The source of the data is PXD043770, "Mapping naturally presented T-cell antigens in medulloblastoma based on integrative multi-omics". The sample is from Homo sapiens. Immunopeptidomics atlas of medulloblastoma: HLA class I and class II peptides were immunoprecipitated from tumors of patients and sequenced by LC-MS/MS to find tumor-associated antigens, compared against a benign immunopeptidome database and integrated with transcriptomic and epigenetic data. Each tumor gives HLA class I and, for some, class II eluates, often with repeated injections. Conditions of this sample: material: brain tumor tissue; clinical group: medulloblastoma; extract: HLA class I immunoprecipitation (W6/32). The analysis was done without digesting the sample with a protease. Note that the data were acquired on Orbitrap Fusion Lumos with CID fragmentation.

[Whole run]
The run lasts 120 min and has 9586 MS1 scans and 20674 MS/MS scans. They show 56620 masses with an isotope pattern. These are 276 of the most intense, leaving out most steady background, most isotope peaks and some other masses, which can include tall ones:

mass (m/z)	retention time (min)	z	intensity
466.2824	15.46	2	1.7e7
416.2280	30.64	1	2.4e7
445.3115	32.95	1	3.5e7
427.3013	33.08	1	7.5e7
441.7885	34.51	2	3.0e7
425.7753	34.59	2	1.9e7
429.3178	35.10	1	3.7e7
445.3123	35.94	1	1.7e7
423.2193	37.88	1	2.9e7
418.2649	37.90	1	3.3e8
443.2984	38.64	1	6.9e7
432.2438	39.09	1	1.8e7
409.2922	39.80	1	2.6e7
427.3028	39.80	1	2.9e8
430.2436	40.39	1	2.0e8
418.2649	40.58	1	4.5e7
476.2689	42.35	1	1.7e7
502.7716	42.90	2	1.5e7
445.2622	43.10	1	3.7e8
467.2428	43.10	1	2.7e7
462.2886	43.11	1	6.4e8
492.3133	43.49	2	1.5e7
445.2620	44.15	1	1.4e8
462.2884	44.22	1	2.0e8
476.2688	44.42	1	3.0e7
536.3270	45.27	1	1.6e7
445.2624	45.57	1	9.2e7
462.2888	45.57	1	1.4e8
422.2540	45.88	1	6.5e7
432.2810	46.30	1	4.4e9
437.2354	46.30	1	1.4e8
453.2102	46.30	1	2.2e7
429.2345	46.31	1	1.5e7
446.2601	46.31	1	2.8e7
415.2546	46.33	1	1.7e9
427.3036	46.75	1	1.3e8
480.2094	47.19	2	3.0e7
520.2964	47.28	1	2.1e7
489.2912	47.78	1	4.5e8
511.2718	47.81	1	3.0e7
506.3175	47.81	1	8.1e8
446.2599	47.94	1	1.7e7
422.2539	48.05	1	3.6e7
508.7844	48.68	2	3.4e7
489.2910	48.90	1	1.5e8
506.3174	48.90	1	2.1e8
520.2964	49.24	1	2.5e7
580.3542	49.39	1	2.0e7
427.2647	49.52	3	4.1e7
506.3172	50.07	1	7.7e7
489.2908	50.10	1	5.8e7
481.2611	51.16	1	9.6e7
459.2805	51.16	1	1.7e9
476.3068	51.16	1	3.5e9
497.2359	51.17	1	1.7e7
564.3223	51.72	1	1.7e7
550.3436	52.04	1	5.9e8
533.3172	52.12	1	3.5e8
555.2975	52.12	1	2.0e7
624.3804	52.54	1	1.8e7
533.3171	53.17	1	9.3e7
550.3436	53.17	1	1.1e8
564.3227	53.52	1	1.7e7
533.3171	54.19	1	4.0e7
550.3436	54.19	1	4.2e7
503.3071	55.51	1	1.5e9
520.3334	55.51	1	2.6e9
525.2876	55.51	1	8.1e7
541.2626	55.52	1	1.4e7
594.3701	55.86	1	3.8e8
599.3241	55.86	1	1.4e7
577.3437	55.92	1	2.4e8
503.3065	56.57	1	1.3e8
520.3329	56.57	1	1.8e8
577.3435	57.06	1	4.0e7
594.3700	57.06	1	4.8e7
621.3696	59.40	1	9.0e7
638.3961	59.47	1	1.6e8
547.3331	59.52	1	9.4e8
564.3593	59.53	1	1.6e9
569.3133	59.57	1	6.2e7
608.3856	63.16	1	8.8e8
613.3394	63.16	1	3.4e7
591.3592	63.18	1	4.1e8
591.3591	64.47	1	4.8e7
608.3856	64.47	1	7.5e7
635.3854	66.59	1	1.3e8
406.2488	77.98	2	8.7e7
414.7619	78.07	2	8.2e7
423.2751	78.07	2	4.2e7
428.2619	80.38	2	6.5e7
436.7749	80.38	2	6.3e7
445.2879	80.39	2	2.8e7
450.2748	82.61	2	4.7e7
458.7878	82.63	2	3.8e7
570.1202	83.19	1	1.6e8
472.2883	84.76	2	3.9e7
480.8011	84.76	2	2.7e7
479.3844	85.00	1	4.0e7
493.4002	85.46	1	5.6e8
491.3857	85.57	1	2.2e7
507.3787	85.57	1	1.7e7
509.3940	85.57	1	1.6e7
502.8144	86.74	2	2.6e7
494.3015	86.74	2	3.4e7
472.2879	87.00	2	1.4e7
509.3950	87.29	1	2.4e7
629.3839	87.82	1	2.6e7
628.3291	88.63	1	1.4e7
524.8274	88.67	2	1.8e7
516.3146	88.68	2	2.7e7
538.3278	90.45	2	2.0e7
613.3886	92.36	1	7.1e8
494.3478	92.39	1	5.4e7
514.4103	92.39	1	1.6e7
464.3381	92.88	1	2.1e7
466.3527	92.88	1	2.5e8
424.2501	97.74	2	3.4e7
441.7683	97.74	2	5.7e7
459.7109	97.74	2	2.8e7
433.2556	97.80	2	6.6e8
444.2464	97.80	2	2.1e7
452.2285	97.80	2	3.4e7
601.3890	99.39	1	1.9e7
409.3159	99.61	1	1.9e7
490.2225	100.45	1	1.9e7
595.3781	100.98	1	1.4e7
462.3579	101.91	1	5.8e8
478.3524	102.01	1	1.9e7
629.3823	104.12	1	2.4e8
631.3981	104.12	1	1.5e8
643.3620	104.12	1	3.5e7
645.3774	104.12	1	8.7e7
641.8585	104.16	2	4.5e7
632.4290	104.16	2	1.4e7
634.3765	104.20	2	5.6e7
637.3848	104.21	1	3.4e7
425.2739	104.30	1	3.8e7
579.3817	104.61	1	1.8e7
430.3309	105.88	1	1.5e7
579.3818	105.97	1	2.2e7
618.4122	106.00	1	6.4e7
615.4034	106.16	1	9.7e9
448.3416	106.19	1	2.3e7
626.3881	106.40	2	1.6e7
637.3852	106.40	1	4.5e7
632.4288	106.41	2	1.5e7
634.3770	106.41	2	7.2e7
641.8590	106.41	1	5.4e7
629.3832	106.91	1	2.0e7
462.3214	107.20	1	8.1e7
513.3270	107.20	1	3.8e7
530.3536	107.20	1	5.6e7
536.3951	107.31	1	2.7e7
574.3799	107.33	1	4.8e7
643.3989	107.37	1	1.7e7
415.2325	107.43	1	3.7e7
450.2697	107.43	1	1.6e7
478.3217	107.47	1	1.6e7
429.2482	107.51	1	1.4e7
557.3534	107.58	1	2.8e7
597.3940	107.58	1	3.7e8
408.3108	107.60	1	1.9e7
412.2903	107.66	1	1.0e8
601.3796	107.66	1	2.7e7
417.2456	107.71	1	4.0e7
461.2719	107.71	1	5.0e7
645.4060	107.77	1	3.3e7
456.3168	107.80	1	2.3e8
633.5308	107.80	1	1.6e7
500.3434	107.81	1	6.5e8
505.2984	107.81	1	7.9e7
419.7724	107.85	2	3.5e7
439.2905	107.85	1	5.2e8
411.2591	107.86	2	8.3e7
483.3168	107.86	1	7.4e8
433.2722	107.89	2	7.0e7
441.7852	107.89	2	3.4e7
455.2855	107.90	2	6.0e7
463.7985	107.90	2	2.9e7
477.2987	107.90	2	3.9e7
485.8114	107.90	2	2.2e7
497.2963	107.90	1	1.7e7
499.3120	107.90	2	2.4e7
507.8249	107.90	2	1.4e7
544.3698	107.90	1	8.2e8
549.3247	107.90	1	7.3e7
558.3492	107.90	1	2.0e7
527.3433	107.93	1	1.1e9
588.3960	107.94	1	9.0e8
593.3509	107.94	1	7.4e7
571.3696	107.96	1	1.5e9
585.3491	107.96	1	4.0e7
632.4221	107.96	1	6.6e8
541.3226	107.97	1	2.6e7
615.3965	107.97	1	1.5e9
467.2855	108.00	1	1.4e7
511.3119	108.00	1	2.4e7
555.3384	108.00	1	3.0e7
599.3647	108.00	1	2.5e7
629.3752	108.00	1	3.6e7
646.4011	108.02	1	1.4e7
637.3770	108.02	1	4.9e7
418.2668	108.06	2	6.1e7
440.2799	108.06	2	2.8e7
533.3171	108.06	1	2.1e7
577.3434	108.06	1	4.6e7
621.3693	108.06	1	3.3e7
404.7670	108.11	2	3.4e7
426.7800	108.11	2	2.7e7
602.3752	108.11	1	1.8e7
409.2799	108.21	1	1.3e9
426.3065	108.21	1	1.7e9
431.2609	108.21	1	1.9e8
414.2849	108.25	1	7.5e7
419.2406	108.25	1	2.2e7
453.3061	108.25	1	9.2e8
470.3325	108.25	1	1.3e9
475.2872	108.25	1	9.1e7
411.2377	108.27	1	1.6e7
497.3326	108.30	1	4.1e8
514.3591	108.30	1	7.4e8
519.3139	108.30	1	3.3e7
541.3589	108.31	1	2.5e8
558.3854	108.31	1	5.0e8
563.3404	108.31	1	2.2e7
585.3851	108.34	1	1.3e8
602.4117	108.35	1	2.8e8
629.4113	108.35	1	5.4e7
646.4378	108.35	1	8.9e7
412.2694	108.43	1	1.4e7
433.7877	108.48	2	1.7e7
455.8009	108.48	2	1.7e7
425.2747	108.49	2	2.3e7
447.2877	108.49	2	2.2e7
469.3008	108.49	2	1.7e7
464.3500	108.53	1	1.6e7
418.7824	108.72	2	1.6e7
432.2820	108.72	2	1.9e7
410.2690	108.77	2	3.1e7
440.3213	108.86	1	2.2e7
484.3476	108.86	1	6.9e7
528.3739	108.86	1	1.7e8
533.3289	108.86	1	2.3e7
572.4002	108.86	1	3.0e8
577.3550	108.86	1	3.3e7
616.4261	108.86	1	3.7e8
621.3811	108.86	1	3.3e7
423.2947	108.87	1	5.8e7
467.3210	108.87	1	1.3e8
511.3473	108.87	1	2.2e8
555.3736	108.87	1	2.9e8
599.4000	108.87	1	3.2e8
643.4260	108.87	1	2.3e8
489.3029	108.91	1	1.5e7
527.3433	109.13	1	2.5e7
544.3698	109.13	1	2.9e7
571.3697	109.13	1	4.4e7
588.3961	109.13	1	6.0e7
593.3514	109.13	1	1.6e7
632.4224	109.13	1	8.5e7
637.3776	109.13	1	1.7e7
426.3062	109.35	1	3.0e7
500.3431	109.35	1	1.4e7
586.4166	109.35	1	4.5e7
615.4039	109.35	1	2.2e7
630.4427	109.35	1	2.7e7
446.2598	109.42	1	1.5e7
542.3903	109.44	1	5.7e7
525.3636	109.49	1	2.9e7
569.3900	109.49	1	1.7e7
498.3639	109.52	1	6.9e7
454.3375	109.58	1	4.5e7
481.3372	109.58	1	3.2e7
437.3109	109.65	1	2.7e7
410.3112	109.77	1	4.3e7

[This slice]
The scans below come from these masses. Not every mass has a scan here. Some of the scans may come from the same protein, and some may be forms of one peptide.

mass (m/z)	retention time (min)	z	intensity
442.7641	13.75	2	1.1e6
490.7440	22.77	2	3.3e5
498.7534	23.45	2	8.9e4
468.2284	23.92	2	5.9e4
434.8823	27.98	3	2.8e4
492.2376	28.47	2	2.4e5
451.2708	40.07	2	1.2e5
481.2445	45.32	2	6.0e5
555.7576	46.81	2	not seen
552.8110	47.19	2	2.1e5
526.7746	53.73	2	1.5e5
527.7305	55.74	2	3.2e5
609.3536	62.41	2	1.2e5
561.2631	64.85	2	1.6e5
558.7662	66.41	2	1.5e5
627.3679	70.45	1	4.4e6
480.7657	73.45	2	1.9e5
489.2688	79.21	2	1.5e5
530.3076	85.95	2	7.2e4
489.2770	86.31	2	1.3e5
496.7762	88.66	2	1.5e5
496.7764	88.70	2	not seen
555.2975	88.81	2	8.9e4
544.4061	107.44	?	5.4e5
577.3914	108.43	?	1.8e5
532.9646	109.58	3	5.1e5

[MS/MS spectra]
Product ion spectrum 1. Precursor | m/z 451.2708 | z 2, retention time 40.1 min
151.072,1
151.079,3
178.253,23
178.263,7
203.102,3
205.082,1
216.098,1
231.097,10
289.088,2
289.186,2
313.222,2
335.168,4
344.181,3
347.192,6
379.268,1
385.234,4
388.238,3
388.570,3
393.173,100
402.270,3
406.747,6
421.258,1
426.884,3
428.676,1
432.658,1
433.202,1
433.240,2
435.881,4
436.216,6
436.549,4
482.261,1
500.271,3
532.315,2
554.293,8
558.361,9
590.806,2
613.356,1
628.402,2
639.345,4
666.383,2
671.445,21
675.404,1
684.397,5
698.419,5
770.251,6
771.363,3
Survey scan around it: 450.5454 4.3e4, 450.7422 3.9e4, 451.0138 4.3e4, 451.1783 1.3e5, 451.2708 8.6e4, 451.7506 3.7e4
Rank 1: TEIGVLAKA (confidence 99%)
Marked peaks:
671.445 y(7)
231.097 b(2)
558.361 y(6)
406.747 b(8)(2+)
684.397 b(7)
344.181 b(3)
402.270 y(4)
203.102 a(2)
500.271 b(5)
666.383 b(7)-H2O
313.222 internal-LAK
289.186 y(3)
613.356 b(6)
482.261 b(5)-H2O

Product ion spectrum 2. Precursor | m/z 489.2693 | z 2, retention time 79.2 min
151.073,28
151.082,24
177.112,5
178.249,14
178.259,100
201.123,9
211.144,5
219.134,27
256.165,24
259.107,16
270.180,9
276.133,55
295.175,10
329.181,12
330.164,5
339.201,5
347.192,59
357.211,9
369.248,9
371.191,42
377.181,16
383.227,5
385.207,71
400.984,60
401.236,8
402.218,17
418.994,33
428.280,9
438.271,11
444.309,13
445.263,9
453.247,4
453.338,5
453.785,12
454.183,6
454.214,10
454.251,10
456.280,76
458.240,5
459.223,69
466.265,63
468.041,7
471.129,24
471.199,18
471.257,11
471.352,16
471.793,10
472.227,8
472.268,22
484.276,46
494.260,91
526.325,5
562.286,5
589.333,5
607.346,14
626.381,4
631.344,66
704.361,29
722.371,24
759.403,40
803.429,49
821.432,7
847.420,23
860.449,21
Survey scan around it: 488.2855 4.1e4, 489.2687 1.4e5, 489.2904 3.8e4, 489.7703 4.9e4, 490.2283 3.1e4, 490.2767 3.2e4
Rank 1: GVVDIFQTV (confidence 99%)
Marked peaks:
494.260 y(4)
456.280 a(5)
631.344 b(6)
466.265 b(5)-H2O
347.192 y(3)
276.133 internal-FQ
803.429 y(7)-H2O
484.276 b(5)
371.191 b(4)
759.403 b(7)
704.361 y(6)-H2O
219.134 y(2)
722.371 y(6)
256.165 b(3)
860.449 b(8)
377.181 internal-FQT
607.346 y(5)
329.181 y(3)-H2O
201.123 y(2)-H2O
821.432 y(7)
330.164 y(3)-NH3
589.333 y(5)-H2O

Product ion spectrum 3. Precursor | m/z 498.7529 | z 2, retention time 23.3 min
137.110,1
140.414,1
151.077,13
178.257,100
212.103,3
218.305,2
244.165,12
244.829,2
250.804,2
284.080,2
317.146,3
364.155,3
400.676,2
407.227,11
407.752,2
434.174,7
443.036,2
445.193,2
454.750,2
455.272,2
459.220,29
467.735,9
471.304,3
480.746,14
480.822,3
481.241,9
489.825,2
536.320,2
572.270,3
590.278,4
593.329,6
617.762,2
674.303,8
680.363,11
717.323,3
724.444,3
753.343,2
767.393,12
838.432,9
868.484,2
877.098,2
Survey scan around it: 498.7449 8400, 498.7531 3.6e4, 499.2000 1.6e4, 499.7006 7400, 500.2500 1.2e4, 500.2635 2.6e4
Rank 1: GTASSVSYPK (confidence 99%)
Marked peaks:
767.393 y(7)
244.165 y(2)
407.227 y(3)
680.363 y(6)
838.432 y(8)
593.329 y(5)
590.278 b(7)
212.103 b(3)-H2O
572.270 b(7)-H2O
317.146 b(4)
753.343 b(8)

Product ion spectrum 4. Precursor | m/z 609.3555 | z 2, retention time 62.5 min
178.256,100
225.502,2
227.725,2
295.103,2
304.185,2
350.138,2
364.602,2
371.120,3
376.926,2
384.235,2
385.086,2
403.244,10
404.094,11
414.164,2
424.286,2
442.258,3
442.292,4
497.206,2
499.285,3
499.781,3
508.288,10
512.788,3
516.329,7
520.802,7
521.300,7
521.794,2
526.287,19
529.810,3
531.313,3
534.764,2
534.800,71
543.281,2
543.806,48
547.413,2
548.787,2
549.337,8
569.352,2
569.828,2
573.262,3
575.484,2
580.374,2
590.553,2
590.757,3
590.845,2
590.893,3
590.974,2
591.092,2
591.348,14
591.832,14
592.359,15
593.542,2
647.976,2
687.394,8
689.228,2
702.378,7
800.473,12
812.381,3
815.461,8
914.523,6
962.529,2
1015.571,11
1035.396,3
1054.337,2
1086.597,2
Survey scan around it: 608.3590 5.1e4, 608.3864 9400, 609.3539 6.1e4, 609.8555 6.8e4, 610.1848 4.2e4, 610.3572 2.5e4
Rank 1: RVFIGNLNTAL (confidence 65%); or RVFIGNLNTAI (confidence 30%)
Leucine and isoleucine cannot be told apart here.
Marked peaks for the leading candidate:
534.800 b(10)-H2O(2+)
543.806 b(10)(2+)
800.473 b(7)
1015.571 b(9)
508.288 b(9)(2+)
403.244 b(3)
815.461 y(8)
687.394 b(6)
516.329 b(4)
702.378 y(7)
914.523 b(8)
531.313 y(5)
499.285 b(9)-H2O(2+)
304.185 y(3)
962.529 y(9)
1086.597 b(10)

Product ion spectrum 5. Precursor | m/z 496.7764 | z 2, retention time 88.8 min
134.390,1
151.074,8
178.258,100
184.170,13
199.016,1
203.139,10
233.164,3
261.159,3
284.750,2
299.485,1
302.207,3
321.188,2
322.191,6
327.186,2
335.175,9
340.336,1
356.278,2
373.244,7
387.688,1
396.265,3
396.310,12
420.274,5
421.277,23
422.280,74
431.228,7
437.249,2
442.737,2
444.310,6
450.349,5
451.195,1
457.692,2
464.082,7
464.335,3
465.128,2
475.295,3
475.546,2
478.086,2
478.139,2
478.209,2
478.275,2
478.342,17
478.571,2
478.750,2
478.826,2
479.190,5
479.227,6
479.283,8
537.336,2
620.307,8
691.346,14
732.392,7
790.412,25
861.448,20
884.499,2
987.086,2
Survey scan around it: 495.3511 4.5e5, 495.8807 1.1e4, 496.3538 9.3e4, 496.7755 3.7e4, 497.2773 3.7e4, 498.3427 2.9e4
Rank 1: FIPDFAVAI (confidence 99%)
Marked peaks:
790.412 b(7)
861.448 b(8)
691.346 b(6)
203.139 y(2)
620.307 b(5)
732.392 y(7)
373.244 y(4)
233.164 a(2)
302.207 y(3)
261.159 b(2)

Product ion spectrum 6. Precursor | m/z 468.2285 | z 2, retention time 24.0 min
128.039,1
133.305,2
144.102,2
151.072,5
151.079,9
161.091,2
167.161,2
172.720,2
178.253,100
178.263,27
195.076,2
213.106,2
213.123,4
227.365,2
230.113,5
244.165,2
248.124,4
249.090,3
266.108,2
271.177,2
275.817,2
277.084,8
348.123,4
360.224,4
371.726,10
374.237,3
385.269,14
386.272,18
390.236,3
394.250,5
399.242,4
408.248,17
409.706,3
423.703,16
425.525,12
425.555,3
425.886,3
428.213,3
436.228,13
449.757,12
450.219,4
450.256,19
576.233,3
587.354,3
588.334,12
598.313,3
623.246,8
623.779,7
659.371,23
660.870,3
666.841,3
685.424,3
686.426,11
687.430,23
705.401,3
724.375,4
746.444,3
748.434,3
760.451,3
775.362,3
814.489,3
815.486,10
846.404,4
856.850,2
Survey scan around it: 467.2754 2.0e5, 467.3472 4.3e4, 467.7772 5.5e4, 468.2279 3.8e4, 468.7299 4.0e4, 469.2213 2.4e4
Rank 1: M[Oxidation]EADLKAAA (confidence 99%)
Marked peaks:
659.371 y(7)
423.703 b(8)(2+)
436.228 prec-CH4SO(2+)
588.334 y(6)
277.084 b(2)
360.224 y(4)
348.123 b(3)
846.404 b(8)
576.233 b(5)
249.090 a(2)
775.362 b(7)
161.091 y(2)

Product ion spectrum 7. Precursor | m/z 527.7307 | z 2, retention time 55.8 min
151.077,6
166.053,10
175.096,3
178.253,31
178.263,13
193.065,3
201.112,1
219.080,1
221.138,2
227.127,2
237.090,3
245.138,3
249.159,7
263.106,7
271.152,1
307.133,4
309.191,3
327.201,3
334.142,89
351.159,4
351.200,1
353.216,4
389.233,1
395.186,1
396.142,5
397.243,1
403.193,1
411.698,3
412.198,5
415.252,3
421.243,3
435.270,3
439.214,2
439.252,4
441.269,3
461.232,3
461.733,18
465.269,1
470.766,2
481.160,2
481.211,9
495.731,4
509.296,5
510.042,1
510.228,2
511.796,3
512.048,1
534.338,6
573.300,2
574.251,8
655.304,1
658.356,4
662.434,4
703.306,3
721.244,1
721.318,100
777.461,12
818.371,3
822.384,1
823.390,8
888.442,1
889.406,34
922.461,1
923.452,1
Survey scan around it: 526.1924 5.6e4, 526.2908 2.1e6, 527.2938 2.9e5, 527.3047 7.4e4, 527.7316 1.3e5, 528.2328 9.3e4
Rank 1: YPDPTFPAM[Oxidation] (confidence 99%)
Marked peaks:
721.318 b(6)
334.142 y(3)
889.406 b(8)
166.053 y(1)
481.211 y(4)
574.251 b(5)
495.731 prec-CH4SO(2+)
237.090 y(2)
703.306 b(6)-H2O
818.371 b(7)
655.304 internal-PDPTFP
219.080 y(2)-H2O

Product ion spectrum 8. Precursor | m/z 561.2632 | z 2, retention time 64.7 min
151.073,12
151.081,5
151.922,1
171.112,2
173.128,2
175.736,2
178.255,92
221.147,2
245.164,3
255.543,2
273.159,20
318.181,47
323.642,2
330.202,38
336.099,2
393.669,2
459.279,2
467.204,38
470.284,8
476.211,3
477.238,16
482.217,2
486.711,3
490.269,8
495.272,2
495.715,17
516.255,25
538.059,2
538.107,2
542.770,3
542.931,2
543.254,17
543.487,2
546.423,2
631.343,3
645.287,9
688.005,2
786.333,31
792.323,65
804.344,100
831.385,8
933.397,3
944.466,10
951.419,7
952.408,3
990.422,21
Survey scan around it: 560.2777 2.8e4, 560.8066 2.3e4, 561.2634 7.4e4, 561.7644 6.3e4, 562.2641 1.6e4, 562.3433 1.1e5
Rank 1: AVFPDDM[Oxidation]PTL (confidence 99%)
Marked peaks:
804.344 y(7)
792.323 b(7)
318.181 b(3)
330.202 y(3)
786.333 y(7)-H2O
990.422 b(9)
477.238 y(4)
645.287 b(6)
951.419 y(8)
933.397 y(8)-H2O
171.112 b(2)

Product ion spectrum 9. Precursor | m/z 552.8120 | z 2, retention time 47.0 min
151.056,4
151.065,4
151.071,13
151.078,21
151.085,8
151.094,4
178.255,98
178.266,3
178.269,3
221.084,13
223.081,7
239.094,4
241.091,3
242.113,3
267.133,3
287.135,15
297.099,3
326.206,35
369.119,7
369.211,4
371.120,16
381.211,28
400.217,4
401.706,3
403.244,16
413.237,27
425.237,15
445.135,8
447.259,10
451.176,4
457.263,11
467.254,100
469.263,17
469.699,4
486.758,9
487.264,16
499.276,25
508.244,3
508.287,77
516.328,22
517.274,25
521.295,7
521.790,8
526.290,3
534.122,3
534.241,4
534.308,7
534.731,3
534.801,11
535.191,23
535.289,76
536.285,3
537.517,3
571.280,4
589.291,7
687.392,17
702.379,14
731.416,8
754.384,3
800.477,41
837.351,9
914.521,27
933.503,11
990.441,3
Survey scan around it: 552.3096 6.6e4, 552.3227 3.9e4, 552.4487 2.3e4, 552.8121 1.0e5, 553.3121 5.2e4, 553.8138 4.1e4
Rank 1: RVFIGNLNTA (confidence 99%)
Marked peaks:
508.287 b(9)(2+)
800.477 b(7)
914.521 b(8)
499.276 b(9)-H2O(2+)
516.328 b(4)
687.392 b(6)
403.244 b(3)
287.135 y(3)-H2O
702.379 y(7)
589.291 y(6)
571.280 y(6)-H2O
400.217 y(4)-H2O

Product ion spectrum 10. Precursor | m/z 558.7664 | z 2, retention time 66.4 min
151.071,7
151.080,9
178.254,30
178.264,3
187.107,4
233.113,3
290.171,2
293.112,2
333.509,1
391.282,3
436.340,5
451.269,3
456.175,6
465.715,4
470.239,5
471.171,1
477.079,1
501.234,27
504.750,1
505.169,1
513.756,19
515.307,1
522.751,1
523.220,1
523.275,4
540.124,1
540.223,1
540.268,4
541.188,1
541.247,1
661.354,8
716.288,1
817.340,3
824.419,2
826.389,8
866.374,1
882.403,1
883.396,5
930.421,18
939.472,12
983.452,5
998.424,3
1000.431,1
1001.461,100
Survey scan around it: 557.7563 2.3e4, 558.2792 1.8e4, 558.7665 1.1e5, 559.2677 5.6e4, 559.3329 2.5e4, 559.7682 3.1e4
Rank 1: YEYPYTLAP (confidence 99%)
Marked peaks:
1001.461 b(8)
930.421 b(7)
661.354 y(6)
456.175 b(3)
983.452 b(8)-H2O
187.107 y(2)
817.340 b(6)
824.419 y(7)
293.112 b(2)
716.288 b(5)

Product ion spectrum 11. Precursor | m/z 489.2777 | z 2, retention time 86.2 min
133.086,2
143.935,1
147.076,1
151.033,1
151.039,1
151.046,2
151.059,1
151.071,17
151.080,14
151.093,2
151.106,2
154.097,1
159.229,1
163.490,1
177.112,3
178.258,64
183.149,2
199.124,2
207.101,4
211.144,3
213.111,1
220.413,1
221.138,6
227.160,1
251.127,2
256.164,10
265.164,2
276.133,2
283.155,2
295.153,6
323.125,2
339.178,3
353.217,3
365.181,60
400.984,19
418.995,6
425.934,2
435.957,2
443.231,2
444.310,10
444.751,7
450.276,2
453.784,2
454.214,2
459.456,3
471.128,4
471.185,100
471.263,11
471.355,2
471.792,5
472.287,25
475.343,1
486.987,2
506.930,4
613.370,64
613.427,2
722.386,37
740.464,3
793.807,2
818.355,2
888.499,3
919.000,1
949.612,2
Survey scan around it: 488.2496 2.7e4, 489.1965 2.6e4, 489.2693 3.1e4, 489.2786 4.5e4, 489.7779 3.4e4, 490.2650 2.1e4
Rank 1: GVVPFIFQA (confidence 85%); or something else (confidence 15%)
Marked peaks:
613.370 b(6)
365.181 y(3)
722.386 y(6)
256.164 b(3)
888.499 b(8)
353.217 b(4)

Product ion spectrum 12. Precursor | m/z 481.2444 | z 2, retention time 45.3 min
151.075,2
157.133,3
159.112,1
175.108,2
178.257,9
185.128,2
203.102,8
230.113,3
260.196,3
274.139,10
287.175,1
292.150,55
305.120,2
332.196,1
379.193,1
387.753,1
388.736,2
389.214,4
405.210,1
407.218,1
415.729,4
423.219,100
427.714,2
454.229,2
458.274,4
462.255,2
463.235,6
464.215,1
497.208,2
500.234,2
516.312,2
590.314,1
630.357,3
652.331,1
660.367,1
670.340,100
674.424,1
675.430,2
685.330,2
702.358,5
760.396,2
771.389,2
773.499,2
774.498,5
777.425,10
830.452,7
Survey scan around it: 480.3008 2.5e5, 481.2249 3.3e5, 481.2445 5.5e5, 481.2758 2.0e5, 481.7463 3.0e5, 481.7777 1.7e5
Rank 1: EEIQGLTTA (confidence 95%)
Marked peaks:
670.340 b(6)
292.150 y(3)
274.139 y(3)-H2O
203.102 internal-TT
462.255 y(5)
175.108 internal-TT-CO
500.234 b(4)
771.389 b(7)
652.331 b(6)-H2O
590.314 y(6)

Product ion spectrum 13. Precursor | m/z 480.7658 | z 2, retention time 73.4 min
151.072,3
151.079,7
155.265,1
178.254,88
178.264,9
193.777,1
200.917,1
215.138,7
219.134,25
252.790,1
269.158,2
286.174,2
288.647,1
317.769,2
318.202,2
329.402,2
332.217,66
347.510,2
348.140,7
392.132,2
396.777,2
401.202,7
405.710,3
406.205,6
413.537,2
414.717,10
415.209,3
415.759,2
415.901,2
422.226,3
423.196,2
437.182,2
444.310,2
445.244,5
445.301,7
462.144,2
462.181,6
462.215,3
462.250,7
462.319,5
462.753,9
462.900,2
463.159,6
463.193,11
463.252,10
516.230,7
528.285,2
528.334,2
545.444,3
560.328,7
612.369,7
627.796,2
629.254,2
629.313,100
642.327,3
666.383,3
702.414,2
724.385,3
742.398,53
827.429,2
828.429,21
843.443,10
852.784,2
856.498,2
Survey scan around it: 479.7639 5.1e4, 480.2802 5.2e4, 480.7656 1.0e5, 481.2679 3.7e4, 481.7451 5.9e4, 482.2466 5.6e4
Rank 1: GTIEDIITV (confidence 95%)
Marked peaks:
629.313 b(6)
332.217 y(3)
742.398 b(7)
219.134 y(2)
843.443 b(8)
560.328 y(5)
516.230 b(5)
215.138 internal-TI
445.301 y(4)
401.202 b(4)
724.385 b(7)-H2O

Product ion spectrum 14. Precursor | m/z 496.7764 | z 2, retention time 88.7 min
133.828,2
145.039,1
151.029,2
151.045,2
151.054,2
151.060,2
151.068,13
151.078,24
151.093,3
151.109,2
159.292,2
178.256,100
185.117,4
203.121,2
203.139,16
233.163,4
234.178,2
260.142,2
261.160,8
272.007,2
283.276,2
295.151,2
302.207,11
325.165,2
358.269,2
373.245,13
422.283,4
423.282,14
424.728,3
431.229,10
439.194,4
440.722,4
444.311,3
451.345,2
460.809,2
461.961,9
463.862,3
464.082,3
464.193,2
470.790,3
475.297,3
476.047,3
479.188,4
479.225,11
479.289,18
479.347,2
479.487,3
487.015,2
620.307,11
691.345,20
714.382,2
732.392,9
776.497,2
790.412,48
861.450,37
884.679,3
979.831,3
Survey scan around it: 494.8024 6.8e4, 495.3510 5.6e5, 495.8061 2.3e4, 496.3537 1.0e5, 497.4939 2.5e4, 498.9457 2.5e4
Same precursor as scan 5 and at about the same time. Shared peaks include that scan's b(5), b(6), b(7), b(8), y(2), y(3), y(4) and y(7).
Rank 1: FIPDFAVAI (confidence 99%)
Marked peaks:
790.412 b(7)
861.450 b(8)
691.345 b(6)
203.139 y(2)
373.245 y(4)
620.307 b(5)
302.207 y(3)
732.392 y(7)
261.160 b(2)
233.163 a(2)
714.382 y(7)-H2O

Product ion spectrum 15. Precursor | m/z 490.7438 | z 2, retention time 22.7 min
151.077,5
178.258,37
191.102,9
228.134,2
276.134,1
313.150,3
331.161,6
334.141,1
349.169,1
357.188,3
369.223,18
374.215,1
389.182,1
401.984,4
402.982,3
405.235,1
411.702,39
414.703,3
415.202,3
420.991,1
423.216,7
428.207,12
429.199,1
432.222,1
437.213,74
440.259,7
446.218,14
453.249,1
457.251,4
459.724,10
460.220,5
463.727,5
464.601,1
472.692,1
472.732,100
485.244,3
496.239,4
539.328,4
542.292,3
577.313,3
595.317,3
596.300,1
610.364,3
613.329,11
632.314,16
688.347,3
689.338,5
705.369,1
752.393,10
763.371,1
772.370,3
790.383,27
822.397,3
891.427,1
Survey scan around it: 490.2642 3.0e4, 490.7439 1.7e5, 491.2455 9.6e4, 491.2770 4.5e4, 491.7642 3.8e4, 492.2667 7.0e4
Rank 1: REAQFGTTA (confidence 99%)
Marked peaks:
437.213 b(8)-H2O(2+)
790.383 b(7)
632.314 b(5)
446.218 b(8)(2+)
191.102 y(2)
331.161 y(4)-H2O
689.338 b(6)
496.239 y(5)
457.251 a(4)
485.244 b(4)
772.370 b(7)-H2O
357.188 b(3)
349.169 y(4)
891.427 b(8)

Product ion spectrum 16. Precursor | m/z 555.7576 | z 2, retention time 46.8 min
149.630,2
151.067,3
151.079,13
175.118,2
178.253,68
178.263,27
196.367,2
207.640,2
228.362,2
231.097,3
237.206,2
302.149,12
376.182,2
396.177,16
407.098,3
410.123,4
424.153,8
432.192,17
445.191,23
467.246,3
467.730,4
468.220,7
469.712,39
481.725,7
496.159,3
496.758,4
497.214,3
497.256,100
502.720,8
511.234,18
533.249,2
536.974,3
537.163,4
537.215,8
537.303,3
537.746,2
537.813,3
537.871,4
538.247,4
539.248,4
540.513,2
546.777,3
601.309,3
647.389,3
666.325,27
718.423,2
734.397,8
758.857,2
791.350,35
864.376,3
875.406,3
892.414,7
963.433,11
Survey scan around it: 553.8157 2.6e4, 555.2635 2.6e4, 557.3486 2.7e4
Rank 1: unassigned

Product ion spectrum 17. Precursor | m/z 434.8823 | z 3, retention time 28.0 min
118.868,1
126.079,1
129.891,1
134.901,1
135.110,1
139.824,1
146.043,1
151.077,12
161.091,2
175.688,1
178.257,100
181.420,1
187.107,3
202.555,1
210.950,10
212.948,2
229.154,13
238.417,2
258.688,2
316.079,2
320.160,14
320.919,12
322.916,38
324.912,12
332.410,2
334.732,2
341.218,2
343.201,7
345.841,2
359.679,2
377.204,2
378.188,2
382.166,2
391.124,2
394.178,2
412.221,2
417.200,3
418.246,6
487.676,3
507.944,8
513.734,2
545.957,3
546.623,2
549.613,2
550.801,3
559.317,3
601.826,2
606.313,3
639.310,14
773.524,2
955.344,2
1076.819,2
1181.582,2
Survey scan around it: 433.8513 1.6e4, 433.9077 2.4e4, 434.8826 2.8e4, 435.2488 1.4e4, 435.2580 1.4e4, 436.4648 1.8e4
Rank 1: none found

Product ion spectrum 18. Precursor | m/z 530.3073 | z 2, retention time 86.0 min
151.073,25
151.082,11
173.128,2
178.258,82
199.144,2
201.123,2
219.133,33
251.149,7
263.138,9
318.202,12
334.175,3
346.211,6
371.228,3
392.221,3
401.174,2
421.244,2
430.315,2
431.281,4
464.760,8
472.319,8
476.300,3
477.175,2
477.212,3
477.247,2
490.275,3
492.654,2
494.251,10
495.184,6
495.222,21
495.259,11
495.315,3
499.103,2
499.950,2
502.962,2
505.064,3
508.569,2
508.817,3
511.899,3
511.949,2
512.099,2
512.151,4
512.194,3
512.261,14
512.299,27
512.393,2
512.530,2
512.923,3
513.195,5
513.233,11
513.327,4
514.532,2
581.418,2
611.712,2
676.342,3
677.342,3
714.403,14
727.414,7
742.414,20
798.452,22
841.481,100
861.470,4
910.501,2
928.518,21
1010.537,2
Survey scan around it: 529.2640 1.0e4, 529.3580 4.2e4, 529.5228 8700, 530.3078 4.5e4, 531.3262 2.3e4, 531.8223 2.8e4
Rank 1: VVFGPELVSL (confidence 99%)
Marked peaks:
841.481 b(8)
219.133 y(2)
928.518 b(9)
742.414 b(7)
714.403 y(7)
318.202 y(3)
346.211 b(3)
861.470 y(8)
431.281 y(4)
910.501 b(9)-H2O
201.123 y(2)-H2O
199.144 b(2)

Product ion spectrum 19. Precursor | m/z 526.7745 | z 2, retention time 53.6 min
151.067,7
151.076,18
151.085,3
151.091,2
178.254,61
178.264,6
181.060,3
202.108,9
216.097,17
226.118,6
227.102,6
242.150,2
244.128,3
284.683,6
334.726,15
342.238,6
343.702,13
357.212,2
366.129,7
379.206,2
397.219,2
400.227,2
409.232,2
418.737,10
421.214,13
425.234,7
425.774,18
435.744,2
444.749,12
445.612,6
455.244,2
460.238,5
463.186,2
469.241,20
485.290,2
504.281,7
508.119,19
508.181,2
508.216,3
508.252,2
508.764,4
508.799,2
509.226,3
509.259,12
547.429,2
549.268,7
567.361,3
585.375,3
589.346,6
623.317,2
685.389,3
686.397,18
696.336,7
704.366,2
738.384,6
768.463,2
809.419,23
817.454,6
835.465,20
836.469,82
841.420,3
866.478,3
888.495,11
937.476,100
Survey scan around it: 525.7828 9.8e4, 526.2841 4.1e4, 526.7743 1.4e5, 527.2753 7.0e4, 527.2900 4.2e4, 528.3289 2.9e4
Rank 1: GEKSFFLQP (confidence 99%)
Marked peaks:
937.476 b(8)
809.419 b(7)
469.241 b(8)(2+)
549.268 b(5)
696.336 b(6)
504.281 y(4)
425.234 y(7)-NH3(2+)
227.102 y(2)-NH3
738.384 y(6)
226.118 y(2)-H2O
460.238 b(8)-H2O(2+)
866.478 y(7)
244.128 y(2)
357.212 y(3)

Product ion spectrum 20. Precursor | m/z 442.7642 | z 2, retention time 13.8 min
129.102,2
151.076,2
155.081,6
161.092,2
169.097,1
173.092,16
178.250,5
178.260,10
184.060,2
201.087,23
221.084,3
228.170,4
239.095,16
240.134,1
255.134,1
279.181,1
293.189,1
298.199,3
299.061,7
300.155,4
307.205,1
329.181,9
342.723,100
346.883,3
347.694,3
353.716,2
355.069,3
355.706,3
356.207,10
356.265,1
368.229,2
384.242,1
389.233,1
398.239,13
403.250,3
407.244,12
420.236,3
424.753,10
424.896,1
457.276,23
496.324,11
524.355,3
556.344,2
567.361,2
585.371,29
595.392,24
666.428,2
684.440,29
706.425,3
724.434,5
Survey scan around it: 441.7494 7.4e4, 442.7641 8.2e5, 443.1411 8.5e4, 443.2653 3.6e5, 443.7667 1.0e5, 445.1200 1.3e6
Rank 1: AEVKKPAAA (confidence 99%)
Marked peaks:
342.723 y(7)(2+)
684.440 y(7)
585.371 y(6)
457.276 y(5)
201.087 b(2)
173.092 a(2)
398.239 b(8)(2+)
407.244 y(8)(2+)
329.181 y(4)
724.434 b(7)
300.155 b(3)
228.170 internal-VK
706.425 b(7)-H2O
353.716 b(7)-H2O(2+)
161.092 y(2)
556.344 b(5)
368.229 internal-KPAA
293.189 y(6)(2+)
356.265 internal-VKK
240.134 internal-PAA
389.233 b(8)-H2O(2+)
169.097 internal-PA

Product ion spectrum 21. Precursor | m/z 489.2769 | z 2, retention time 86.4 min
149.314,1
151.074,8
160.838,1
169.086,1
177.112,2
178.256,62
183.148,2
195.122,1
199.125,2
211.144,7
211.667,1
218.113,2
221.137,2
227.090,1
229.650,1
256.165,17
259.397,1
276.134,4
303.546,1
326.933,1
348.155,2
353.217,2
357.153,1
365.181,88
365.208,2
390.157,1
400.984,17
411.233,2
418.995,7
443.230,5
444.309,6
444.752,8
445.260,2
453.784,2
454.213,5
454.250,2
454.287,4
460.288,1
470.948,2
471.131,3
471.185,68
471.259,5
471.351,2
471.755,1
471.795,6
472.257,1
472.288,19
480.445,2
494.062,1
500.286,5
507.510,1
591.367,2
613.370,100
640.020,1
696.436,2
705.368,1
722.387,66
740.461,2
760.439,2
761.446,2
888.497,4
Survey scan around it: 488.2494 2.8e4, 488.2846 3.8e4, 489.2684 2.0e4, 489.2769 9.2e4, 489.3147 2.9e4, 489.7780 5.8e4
Same precursor as scan 11 and at about the same time. The peaks in common include that scan's b(3), b(4), b(6), b(8), y(3) and y(6).
Rank 1: GVVPFIFQA (confidence 99%)
Marked peaks:
613.370 b(6)
365.181 y(3)
722.387 y(6)
472.288 a(5)
256.165 b(3)
500.286 b(5)
888.497 b(8)
276.134 internal-FQ
353.217 b(4)
760.439 b(7)
348.155 y(3)-NH3
218.113 y(2)

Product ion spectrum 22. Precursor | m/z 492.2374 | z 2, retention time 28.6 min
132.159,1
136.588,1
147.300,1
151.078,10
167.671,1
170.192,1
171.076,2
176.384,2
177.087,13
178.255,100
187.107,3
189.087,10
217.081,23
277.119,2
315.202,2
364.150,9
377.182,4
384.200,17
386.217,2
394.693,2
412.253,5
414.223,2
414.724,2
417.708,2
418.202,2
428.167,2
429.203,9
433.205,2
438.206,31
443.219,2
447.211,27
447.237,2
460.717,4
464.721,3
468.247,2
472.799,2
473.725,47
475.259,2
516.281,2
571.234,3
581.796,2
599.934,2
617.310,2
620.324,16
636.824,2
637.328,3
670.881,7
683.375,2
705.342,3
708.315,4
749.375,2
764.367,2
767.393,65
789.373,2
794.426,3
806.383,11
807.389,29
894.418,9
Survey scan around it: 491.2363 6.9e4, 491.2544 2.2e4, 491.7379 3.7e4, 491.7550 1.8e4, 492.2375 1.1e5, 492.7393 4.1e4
Rank 1: SEFESKVSA (confidence 99%)
Marked peaks:
767.393 y(7)
807.389 b(7)
217.081 b(2)
384.200 y(7)(2+)
620.324 y(6)
177.087 y(2)
189.087 a(2)
364.150 b(3)
894.418 b(8)
708.315 b(6)
789.373 b(7)-H2O
315.202 internal-SKV
749.375 y(7)-H2O

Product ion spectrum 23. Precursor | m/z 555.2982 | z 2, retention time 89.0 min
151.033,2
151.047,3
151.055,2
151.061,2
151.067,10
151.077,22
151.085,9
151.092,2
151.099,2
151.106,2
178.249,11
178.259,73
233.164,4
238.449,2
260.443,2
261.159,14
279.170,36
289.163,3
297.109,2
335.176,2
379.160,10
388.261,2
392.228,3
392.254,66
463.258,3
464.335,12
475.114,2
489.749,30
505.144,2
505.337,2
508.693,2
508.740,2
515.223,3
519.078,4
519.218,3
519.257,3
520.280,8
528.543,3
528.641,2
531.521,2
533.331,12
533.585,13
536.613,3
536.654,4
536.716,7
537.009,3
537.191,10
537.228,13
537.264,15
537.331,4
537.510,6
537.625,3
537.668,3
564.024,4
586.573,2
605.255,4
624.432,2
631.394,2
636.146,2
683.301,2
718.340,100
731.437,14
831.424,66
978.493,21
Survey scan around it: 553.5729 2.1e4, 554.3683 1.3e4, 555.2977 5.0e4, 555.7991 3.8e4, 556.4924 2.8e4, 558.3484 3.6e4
Rank 1: SQYPEIIFL (confidence 99%)
Marked peaks:
718.340 b(6)
392.254 y(3)
831.424 b(7)
279.170 y(2)
978.493 b(8)
731.437 y(6)
261.159 y(2)-H2O
379.160 b(3)
605.255 b(5)
505.337 y(4)

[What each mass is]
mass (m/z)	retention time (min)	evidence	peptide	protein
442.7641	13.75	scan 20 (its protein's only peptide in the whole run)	AEVKKPAAA	SERPINH1 (rests on one peptide)
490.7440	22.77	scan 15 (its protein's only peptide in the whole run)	REAQFGTTA	CRBN (rests on one peptide)
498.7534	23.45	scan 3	GTASSVSYPK	FZD8
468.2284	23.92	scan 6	M[Oxidation]EADLKAAA	MAGED2
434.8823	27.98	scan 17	no label	-
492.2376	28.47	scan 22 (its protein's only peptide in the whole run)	SEFESKVSA	SUCO (rests on one peptide)
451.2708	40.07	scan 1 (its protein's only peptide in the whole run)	TEIGVLAKA	AK3 (rests on one peptide)
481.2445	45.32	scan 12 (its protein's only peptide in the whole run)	EEIQGLTTA	ACTN1 (rests on one peptide)
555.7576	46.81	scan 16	no label	-
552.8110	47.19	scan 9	RVFIGNLNTA	RALY (or a close relative)
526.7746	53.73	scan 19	GEKSFFLQP	MVP
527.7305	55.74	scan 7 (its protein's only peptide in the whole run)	YPDPTFPAM[Oxidation]	EOMES (rests on one peptide)
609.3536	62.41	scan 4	RVFIGNLNTAL (I or L uncertain)	RALY (or a close relative)
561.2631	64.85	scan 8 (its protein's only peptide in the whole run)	AVFPDDM[Oxidation]PTL	KMT2A (rests on one peptide)
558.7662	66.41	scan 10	YEYPYTLAP	QKI
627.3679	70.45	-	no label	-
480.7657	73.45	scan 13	GTIEDIITV	FMNL3
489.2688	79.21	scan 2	GVVDIFQTV	PTPRS (or a close relative)
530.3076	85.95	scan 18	VVFGPELVSL	MVP
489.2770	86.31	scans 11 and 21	GVVPFIFQA	COL6A3
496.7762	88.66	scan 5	FIPDFAVAI	COL6A3
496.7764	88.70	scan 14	FIPDFAVAI	COL6A3
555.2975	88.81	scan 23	SQYPEIIFL	ELAC2
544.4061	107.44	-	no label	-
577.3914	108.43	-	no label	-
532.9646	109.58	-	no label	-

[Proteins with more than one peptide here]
- Scans 4 and 9: 2 peptides of RNA-binding protein Raly (RALY, Q9UKM9). These scans cover residues 22-32 of its 306 residues. Each could also come from a close relative.
- Scans 5, 11, 14 and 21: 2 peptides of Collagen alpha-3(VI) chain (COL6A3, P12111). These scans cover residues 967-975 and 1180-1188 of its 3177 residues.
- Scans 18 and 19: 2 peptides of Major vault protein (MVP, Q14764). These scans cover residues 304-312 and 480-489 of its 893 residues.